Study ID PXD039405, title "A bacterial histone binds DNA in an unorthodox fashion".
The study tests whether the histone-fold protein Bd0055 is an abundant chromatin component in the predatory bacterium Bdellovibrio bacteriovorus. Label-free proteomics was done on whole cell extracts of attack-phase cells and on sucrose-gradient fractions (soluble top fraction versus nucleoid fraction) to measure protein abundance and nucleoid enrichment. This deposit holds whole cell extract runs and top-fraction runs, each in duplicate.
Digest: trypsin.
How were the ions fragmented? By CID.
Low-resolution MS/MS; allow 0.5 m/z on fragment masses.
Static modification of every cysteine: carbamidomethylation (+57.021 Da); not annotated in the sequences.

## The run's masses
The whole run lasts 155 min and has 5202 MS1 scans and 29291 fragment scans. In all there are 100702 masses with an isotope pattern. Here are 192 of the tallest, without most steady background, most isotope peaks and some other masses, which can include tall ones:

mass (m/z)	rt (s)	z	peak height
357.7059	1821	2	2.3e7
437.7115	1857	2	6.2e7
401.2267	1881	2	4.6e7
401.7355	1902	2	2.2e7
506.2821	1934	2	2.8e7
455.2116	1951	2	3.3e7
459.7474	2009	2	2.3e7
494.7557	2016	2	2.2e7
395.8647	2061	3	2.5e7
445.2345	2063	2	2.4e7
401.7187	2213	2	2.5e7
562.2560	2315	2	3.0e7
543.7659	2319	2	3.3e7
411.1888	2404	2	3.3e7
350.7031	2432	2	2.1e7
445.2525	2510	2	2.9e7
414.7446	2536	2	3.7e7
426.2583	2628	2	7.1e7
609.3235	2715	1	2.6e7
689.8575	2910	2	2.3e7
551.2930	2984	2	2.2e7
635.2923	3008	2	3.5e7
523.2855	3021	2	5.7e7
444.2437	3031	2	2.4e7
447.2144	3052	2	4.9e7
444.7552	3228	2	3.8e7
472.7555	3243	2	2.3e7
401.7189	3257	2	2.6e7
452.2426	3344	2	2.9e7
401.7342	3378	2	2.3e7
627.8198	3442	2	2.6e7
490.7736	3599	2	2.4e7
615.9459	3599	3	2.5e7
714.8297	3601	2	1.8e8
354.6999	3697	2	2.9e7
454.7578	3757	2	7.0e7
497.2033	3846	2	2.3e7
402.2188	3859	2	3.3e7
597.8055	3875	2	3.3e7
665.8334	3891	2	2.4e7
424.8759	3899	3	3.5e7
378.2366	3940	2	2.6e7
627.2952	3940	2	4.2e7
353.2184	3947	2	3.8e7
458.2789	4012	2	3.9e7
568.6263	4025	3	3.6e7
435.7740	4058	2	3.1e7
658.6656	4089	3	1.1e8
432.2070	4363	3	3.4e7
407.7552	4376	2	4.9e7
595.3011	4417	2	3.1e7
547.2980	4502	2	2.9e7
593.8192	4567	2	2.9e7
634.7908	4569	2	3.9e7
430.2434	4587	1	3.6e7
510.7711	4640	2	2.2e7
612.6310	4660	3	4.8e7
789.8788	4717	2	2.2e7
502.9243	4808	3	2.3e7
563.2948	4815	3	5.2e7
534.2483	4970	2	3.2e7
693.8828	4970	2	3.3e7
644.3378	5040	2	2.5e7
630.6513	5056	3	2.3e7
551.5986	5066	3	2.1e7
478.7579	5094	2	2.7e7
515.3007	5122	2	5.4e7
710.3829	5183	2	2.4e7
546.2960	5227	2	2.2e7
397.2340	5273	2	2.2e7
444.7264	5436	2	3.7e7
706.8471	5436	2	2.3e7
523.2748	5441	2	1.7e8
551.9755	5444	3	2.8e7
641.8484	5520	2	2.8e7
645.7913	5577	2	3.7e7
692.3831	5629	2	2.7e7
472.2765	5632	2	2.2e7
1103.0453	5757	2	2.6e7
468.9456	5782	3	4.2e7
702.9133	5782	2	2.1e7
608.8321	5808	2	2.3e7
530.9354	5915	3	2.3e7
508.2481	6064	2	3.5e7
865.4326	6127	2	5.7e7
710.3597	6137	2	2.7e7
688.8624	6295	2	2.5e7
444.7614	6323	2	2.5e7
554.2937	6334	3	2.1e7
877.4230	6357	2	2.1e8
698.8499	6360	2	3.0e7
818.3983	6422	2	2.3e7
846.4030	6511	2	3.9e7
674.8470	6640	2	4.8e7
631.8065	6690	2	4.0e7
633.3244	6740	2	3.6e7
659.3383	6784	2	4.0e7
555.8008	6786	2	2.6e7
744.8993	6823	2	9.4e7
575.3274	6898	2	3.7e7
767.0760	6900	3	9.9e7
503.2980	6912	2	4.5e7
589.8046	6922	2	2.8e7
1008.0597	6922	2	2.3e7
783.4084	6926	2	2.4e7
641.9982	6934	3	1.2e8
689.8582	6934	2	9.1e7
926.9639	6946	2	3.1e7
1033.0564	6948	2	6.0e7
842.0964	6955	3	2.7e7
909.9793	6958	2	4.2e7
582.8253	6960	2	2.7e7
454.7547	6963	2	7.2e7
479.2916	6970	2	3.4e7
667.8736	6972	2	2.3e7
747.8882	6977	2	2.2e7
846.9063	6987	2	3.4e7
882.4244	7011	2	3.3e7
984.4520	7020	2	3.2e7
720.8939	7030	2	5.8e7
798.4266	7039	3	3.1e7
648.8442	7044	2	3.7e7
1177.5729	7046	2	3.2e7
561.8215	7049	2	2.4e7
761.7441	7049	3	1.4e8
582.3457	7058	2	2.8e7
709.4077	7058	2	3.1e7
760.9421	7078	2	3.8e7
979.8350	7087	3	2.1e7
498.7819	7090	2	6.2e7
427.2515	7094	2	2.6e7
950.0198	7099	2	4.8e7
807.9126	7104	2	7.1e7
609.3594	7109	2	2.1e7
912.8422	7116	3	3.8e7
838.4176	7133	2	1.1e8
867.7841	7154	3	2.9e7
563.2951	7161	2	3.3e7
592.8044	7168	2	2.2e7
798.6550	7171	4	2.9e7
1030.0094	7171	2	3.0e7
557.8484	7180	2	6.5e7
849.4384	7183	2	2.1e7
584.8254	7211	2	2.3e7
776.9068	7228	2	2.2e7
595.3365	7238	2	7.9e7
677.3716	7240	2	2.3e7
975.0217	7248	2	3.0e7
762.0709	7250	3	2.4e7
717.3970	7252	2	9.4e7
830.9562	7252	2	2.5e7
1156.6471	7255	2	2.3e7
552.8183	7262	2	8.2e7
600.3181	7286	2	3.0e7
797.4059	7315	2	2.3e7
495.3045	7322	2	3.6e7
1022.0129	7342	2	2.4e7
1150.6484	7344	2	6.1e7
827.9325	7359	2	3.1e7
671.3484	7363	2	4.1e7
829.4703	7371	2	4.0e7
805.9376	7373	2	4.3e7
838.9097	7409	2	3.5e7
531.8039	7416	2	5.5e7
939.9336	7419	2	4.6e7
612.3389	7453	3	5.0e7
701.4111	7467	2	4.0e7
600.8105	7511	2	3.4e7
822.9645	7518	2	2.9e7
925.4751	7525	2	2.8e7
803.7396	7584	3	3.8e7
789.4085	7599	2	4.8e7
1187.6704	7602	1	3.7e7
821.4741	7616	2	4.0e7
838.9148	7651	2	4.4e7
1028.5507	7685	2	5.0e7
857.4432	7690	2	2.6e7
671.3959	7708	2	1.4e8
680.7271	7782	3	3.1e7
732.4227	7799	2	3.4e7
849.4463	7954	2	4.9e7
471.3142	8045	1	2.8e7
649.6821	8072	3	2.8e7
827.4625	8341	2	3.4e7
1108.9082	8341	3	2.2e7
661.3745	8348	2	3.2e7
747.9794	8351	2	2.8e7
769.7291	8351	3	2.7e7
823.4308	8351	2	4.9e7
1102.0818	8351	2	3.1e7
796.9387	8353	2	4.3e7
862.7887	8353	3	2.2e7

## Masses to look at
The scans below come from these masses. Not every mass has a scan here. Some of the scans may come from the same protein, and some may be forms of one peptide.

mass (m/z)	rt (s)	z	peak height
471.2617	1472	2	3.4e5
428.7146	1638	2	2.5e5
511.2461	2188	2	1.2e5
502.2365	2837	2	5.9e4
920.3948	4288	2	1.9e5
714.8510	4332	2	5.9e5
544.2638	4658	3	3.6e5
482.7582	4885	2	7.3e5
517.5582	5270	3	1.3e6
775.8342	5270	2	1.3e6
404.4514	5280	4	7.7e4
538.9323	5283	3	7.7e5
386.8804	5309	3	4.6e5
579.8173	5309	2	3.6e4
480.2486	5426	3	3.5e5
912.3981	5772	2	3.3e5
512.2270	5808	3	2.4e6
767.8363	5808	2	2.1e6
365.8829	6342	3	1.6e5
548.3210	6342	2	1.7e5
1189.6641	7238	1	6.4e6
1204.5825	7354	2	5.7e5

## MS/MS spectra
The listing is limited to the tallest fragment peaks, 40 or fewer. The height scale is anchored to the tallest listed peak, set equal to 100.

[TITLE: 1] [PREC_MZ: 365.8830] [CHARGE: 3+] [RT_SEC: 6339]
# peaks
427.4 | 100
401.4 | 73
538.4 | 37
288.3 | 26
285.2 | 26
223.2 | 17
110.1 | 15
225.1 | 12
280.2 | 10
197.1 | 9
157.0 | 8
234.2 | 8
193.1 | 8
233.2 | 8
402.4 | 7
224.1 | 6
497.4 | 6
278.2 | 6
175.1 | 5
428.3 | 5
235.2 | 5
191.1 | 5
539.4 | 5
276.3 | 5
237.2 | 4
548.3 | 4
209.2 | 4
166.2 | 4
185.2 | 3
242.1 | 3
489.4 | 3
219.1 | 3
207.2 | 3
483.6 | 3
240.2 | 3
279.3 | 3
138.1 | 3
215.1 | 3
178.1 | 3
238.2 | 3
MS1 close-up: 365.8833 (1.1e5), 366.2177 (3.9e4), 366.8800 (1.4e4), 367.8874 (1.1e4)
Proposed peptides: {"ELMALHLLR": "99%"}
From: DNA-binding response regulator PhoB (phoB, Q6MP48)
Peak annotations:
- imm(H), 110.1
- y1-H2O, 157.0
- y1, 175.1
- b4²⁺, 223.2
- b2-H2O, 225.1
- y7³⁺, 285.2
- y2, 288.3
- y3, 401.4
- y3 iso1, 402.4
- y7²⁺, 427.4
- y4, 538.4
- y4 iso1, 539.4

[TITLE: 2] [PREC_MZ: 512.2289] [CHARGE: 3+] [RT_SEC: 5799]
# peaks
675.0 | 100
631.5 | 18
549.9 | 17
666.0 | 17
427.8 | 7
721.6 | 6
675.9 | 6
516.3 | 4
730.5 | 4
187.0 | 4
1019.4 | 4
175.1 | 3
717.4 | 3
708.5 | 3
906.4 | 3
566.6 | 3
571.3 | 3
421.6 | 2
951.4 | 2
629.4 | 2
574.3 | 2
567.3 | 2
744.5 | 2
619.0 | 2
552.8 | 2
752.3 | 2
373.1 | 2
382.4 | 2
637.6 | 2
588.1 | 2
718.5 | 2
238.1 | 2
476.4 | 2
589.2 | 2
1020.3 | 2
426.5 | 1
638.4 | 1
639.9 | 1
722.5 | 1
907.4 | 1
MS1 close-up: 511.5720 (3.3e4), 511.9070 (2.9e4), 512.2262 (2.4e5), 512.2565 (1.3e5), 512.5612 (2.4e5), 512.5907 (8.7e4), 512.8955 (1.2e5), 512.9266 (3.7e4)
Proposed peptides: {"GESYFPHEFMYK": "99%"}
From: Dys protein (dys, Q6MKN9)
Peak annotations:
- b2, 187.0
- y6²⁺, 427.8
- y8²⁺, 549.9
- y4-NH3, 571.3
- y9²⁺, 631.5
- y10-H2O²⁺, 666.0
- y10²⁺, 675.0
- y5, 717.4
- y5 iso1, 718.5
- y11-H2O²⁺, 730.5
- y7, 951.4

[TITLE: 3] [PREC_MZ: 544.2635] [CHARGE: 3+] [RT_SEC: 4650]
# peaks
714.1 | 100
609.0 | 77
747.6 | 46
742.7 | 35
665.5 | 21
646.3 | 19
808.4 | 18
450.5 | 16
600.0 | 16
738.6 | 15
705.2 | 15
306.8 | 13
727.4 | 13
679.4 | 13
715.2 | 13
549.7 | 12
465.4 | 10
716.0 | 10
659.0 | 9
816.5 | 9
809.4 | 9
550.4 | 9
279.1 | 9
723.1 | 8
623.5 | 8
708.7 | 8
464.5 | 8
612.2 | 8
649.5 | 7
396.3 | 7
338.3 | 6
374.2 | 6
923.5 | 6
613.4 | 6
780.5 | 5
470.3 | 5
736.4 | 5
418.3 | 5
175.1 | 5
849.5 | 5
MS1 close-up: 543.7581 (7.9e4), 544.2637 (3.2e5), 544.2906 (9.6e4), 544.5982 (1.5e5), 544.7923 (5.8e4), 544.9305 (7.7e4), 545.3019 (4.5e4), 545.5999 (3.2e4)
Proposed peptides: {"M[+15.9949]GPITQFIDHHYR": "99%"}
From: Dys protein (dys, Q6MKN9)
Peak annotations:
- y1, 175.1
- y4²⁺, 306.8
- y2, 338.3
- b7²⁺, 396.3
- y9-H2O²⁺, 600.0
- y9²⁺, 609.0
- y4, 612.2
- y10²⁺, 665.5
- y11²⁺, 714.1
- y5, 727.4
- y12²⁺, 742.7

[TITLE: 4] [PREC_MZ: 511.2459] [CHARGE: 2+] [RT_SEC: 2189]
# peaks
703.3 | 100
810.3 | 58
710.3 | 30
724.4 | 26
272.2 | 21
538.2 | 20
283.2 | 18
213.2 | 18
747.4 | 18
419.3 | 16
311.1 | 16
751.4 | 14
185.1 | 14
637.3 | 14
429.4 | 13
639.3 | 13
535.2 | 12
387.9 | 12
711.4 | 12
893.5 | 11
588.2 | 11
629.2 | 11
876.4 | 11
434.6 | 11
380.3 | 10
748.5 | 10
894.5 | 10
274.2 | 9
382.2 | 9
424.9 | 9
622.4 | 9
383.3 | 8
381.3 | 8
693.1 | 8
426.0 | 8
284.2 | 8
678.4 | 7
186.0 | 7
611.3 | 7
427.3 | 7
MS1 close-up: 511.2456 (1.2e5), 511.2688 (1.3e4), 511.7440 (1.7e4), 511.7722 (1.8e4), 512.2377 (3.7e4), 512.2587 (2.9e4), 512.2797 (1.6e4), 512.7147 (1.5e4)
Proposed peptides: no reliable match

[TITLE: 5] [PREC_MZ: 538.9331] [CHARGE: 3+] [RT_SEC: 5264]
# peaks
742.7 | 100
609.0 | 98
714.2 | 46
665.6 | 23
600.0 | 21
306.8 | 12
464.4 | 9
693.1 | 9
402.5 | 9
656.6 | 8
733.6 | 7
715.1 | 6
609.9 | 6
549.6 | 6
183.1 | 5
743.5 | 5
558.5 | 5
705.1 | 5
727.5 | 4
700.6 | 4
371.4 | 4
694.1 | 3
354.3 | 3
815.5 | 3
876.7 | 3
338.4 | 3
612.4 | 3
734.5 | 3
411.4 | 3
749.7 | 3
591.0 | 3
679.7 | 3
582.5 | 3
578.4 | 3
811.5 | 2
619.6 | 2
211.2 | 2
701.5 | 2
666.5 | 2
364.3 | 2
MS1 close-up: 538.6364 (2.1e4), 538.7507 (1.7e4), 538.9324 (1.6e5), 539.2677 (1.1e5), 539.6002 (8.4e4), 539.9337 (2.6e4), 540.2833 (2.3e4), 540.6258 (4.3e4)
Compared with scan 3, this peptide measures about 15.99 Da lighter. Shared peaks include scan 3's y2, y4, y4²⁺, y5, y9²⁺, y10²⁺, y11²⁺ and y12²⁺.
Proposed peptides: {"MGPITQFIDHHYR": "99%"}
From: Dys protein (dys, Q6MKN9)
Peak annotations:
- y4²⁺, 306.8
- y2, 338.4
- y8²⁺, 558.5
- y9-H2O²⁺, 600.0
- y9²⁺, 609.0
- y4, 612.4
- y10²⁺, 665.6
- y11²⁺, 714.2
- y5, 727.5
- y12²⁺, 742.7

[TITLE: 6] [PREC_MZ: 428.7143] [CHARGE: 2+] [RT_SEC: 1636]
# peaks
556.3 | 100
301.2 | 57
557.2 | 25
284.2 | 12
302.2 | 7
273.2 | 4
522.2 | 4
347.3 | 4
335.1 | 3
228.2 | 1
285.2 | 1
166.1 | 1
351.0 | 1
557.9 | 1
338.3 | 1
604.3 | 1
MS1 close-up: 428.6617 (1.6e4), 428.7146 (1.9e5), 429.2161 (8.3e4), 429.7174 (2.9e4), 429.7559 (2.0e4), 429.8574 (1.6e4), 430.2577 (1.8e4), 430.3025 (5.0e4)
Proposed peptides: no peptide assigned

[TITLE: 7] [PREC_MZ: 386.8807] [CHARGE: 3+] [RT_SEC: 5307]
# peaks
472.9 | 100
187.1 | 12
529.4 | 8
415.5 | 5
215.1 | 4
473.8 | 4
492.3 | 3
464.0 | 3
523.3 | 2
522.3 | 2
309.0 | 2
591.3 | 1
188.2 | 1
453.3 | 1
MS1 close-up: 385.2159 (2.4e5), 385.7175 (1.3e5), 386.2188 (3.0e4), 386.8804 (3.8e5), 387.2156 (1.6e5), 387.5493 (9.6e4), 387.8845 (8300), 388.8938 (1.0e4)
Proposed peptides: {"TIDTHVFGLR": "99%"}
From: DNA-binding response regulator PhoB (phoB, Q6MP48)
Peak annotations:
- a2, 187.1
- b2, 215.1
- y7²⁺, 415.5
- y8²⁺, 472.9
- y4, 492.3
- y9²⁺, 529.4
- y5, 591.3

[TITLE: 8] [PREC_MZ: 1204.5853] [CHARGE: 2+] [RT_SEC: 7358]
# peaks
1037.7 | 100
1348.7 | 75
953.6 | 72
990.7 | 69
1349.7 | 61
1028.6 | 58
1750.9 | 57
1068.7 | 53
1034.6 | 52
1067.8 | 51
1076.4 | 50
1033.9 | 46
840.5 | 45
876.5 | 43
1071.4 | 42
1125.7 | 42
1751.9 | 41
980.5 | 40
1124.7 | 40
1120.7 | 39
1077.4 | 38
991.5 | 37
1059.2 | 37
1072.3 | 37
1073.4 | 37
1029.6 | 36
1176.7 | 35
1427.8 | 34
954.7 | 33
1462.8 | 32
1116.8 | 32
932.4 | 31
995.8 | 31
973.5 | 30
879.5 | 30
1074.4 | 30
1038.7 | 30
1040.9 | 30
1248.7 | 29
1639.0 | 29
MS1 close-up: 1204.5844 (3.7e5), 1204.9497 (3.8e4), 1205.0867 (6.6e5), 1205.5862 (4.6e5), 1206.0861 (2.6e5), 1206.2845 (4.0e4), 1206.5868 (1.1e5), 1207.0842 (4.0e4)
Proposed peptides: no confident match

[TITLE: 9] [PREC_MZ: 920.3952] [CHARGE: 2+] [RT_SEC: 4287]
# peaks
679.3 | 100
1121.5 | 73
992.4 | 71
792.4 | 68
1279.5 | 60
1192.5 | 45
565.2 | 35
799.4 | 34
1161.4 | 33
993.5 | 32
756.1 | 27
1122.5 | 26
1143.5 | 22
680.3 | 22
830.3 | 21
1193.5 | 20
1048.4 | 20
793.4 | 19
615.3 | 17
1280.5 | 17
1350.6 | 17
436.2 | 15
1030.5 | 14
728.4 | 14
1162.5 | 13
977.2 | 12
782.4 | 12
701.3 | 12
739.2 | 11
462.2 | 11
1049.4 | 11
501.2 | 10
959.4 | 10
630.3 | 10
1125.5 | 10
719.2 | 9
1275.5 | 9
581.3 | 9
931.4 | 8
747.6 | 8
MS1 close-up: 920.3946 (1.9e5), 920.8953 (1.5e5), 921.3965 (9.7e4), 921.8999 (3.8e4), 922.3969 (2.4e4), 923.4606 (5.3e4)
Proposed peptides: {"VTECASAEEALNEM[+15.9949]NR": "99%"}
From: DNA-binding response regulator PhoB (phoB, Q6MP48)
Peak annotations:
- y3, 436.2
- a4, 462.2
- y4, 565.2
- b6-H2O, 630.3
- y5, 679.3
- y5 iso1, 680.3
- b7-H2O, 701.3
- b7, 719.2
- y6, 792.4
- y6 iso1, 793.4
- b8-H2O, 830.3
- b9-H2O, 959.4
- b9, 977.2
- y8, 992.4
- y8 iso1, 993.5
- b10-H2O, 1030.5
- b10, 1048.4
- b10 iso1, 1049.4
- y9, 1121.5
- y9 iso1, 1122.5
- b11-H2O, 1143.5
- b11, 1161.4
- b11 iso1, 1162.5
- y10, 1192.5
- y10 iso1, 1193.5
- b12, 1275.5
- y11, 1279.5
- y11 iso1, 1280.5
- y12, 1350.6

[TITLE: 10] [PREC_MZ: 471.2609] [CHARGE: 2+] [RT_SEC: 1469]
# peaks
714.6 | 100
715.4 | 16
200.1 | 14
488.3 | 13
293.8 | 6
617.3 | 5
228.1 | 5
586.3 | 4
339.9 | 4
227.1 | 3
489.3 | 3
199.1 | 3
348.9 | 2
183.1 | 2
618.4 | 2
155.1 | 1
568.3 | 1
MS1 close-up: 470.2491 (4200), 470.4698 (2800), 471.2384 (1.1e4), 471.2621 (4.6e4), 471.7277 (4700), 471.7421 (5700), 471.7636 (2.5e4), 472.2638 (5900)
Proposed peptides: {"NIPEANRK": "90%"}
From: 8-oxo-dGTP diphosphatase (mutT, Q6MPX4)
Peak annotations:
- a2, 200.1
- b2, 228.1
- y6-H2O²⁺, 348.9
- y4, 488.3
- y4 iso1, 489.3
- y5, 617.3
- y5 iso1, 618.4
- y6, 714.6
- y6 iso1, 715.4

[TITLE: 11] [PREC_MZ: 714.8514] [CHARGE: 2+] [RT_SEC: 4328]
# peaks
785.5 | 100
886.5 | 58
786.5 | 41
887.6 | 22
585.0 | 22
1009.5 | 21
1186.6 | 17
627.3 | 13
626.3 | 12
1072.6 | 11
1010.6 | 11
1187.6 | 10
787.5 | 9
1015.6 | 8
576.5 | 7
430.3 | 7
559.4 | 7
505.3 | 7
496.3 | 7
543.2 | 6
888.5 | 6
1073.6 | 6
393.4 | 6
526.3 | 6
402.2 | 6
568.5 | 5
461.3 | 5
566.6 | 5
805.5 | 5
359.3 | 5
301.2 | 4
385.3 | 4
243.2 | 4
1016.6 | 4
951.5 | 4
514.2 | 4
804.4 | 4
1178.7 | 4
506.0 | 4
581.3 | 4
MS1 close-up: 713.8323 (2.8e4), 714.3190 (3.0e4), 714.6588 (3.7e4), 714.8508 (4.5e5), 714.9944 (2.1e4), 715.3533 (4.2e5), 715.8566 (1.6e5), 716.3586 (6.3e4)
Proposed peptides: {"IENGETPEEALAR": "99%"}
From: 8-oxo-dGTP diphosphatase (mutT, Q6MPX4)
Peak annotations:
- b2, 243.2
- y3, 359.3
- y7²⁺, 393.4
- y4, 430.3
- b5-NH3, 526.3
- b5, 543.2
- y5, 559.4
- y11-H2O²⁺, 585.0
- b6-H2O, 626.3
- b6-NH3, 627.3
- y7, 785.5
- y7 iso1, 786.5
- y8, 886.5
- y8 iso1, 887.6
- y9, 1015.6
- y9 iso1, 1016.6
- y10, 1072.6
- y10 iso1, 1073.6
- y11, 1186.6
- y11 iso1, 1187.6

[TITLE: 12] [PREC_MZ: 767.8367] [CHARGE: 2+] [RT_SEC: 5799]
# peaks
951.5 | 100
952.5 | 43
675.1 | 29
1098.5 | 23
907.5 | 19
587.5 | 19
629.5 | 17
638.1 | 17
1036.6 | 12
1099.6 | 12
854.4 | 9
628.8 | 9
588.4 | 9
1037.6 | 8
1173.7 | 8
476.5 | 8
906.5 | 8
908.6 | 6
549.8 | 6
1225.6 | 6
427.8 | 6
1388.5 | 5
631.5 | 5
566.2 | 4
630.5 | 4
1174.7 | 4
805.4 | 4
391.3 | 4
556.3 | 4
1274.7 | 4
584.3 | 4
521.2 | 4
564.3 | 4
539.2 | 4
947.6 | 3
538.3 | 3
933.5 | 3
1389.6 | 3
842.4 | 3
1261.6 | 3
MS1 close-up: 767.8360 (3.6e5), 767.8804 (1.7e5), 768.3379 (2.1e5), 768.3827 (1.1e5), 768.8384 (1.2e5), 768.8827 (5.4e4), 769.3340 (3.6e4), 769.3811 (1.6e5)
Same neutral mass as scan 2, in a different charge state and at about the same time. The peaks in common include scan 2's y6²⁺, y7, y8²⁺, y9²⁺ and y10²⁺.
Proposed peptides: {"GESYFPHEFMYK": "99%"}
From: Dys protein (dys, Q6MKN9)
Peak annotations:
- y6²⁺, 427.8
- y7²⁺, 476.5
- y8²⁺, 549.8
- a5, 556.3
- b5-H2O, 566.2
- b5, 584.3
- y4, 588.4
- y9²⁺, 631.5
- y10²⁺, 675.1
- y6, 854.4
- y7-H2O, 933.5
- b8, 947.6
- y7, 951.5
- y7 iso1, 952.5
- y8, 1098.5
- y8 iso1, 1099.6
- b10, 1225.6
- y9, 1261.6
- b11, 1388.5
- b11 iso1, 1389.6

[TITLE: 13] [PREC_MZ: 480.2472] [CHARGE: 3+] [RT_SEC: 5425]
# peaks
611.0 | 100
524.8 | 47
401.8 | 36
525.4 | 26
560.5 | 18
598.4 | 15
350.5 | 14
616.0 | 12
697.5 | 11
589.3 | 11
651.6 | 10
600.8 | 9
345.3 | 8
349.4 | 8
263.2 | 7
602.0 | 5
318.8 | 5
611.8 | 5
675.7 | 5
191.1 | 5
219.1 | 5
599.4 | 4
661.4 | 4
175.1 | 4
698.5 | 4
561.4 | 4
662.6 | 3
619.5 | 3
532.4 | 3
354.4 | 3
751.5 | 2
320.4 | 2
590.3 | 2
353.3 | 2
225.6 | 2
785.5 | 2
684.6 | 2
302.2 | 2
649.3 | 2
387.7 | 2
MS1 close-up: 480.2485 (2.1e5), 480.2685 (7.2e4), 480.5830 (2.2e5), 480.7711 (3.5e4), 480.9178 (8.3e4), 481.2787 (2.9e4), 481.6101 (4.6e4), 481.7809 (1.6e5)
Proposed peptides: no reliable match

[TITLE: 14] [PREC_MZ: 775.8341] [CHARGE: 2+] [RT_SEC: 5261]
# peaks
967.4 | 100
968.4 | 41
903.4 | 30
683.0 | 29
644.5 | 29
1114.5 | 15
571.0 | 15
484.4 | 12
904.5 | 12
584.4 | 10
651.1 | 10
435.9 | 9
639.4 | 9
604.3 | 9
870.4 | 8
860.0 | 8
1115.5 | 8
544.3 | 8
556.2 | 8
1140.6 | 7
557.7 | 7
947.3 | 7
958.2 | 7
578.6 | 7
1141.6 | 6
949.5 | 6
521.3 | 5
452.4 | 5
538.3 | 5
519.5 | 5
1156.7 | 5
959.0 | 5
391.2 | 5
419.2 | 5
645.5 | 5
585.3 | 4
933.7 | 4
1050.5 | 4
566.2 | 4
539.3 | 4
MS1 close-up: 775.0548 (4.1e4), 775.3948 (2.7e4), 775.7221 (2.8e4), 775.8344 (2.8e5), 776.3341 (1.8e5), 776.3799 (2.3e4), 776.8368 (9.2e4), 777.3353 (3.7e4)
Against scan 2, this peptide measures about 15.99 Da heavier. Shifted by that mass, divided by the ion's charge: scan 2's y6²⁺ to 435.9, y7 to 967.4, y8²⁺ to 557.7, y9²⁺ to 639.4, y10²⁺ to 683.0.
Proposed peptides: {"GESYFPHEFM[+15.9949]YK": "99%"}
From: Dys protein (dys, Q6MKN9)
Peak annotations:
- b4-H2O, 419.2
- y6²⁺, 435.9
- y7²⁺, 484.4
- a5, 556.2
- y8²⁺, 557.7
- b5-H2O, 566.2
- b5, 584.4
- b5 iso1, 585.3
- y4, 604.3
- y9²⁺, 639.4
- y10²⁺, 683.0
- y6, 870.4
- b8, 947.3
- y7-H2O, 949.5
- y7, 967.4
- y7 iso1, 968.4
- y8, 1114.5
- y8 iso1, 1115.5

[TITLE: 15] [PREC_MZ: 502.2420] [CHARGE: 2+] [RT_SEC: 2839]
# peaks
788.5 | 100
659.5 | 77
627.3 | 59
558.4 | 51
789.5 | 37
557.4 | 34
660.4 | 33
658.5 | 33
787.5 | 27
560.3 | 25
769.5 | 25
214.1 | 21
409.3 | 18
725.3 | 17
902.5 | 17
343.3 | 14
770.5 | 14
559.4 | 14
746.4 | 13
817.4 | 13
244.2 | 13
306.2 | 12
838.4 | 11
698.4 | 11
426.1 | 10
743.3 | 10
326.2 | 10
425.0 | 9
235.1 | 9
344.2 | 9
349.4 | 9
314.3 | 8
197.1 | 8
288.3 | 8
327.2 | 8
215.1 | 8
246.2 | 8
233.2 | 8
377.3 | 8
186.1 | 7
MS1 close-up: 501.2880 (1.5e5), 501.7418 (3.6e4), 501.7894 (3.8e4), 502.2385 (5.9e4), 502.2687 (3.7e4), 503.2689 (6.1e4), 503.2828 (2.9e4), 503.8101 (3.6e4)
Proposed peptides: no peptide assigned

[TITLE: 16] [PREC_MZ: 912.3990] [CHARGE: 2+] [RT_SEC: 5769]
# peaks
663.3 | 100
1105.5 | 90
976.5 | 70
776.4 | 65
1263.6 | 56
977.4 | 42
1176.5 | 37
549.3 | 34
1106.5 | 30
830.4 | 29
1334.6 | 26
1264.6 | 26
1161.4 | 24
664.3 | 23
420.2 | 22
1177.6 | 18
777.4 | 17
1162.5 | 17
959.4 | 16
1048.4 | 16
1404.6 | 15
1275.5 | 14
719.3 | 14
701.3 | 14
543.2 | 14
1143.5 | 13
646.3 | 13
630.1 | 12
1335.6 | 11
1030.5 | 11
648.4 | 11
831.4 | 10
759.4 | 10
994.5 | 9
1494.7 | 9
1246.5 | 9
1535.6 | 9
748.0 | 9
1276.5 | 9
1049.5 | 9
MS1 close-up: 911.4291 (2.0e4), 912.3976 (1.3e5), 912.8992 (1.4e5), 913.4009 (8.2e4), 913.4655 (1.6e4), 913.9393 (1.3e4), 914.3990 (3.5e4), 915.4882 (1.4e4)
Compared with scan 9, the neutral mass is about 15.99 Da lighter. Shared peaks include that scan's b7, b10, b11 and b12. Moved by the same mass: scan 9's y3 to 420.2, y4 to 549.3, y5 to 663.3, y6 to 776.4, y8 to 976.5.
Proposed peptides: {"VTECASAEEALNEMNR": "99%"}
From: DNA-binding response regulator PhoB (phoB, Q6MP48)
Peak annotations:
- y3, 420.2
- b5-H2O, 543.2
- y4, 549.3
- y5-NH3, 646.3
- b6, 648.4
- y5, 663.3
- y5 iso1, 664.3
- b7-H2O, 701.3
- b7, 719.3
- y13²⁺, 748.0
- y6-NH3, 759.4
- y6, 776.4
- y6 iso1, 777.4
- y7-NH3 or b8-H2O, 830.4
- y8-NH3 or b9-H2O, 959.4
- y8, 976.5
- b10-H2O, 1030.5
- b10, 1048.4
- b10 iso1, 1049.5
- y9, 1105.5
- y9 iso1, 1106.5
- b11-H2O, 1143.5
- b11, 1161.4
- b11 iso1, 1162.5
- y10, 1176.5
- y10 iso1, 1177.6
- y11-NH3, 1246.5
- y11, 1263.6
- y11 iso1, 1264.6
- b12, 1275.5
- b12 iso1, 1276.5
- y12, 1334.6
- y12 iso1, 1335.6
- b13, 1404.6
- y13, 1494.7
- b14, 1535.6

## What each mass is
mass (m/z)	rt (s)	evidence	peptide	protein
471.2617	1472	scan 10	NIPEANRK	mutT
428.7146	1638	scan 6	unknown	-
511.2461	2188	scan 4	unknown	-
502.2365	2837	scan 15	unknown	-
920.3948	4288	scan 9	VTECASAEEALNEM[+15.9949]NR	phoB
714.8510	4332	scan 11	IENGETPEEALAR	mutT
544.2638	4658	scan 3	M[+15.9949]GPITQFIDHHYR	dys
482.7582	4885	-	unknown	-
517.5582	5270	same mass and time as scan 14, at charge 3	GESYFPHEFM[+15.9949]YK	dys
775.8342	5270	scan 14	GESYFPHEFM[+15.9949]YK	dys
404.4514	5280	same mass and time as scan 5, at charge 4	MGPITQFIDHHYR	dys
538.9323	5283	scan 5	MGPITQFIDHHYR	dys
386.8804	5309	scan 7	TIDTHVFGLR	phoB
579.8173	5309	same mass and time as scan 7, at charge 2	TIDTHVFGLR	phoB
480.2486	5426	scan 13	unknown	-
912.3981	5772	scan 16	VTECASAEEALNEMNR	phoB
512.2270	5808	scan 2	GESYFPHEFMYK	dys
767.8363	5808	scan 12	GESYFPHEFMYK	dys
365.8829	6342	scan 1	ELMALHLLR	phoB
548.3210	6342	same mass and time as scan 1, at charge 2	ELMALHLLR	phoB
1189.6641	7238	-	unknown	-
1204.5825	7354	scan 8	unknown	-

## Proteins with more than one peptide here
- Scans 1, 7, 9 and 16: 3 peptides of DNA-binding response regulator PhoB (phoB, Q6MP48). These scans cover residues 10-18, 23-38 and 191-200 of its 225 residues.
- Scans 2, 3, 5, 12 and 14: 2 peptides of Dys protein (dys, Q6MKN9). These scans cover residues 1-13 and 140-151 of its 323 residues.
- Scans 10 and 11: 2 peptides of 8-oxo-dGTP diphosphatase (mutT, Q6MPX4). These scans cover residues 57-69 and 131-138 of its 153 residues.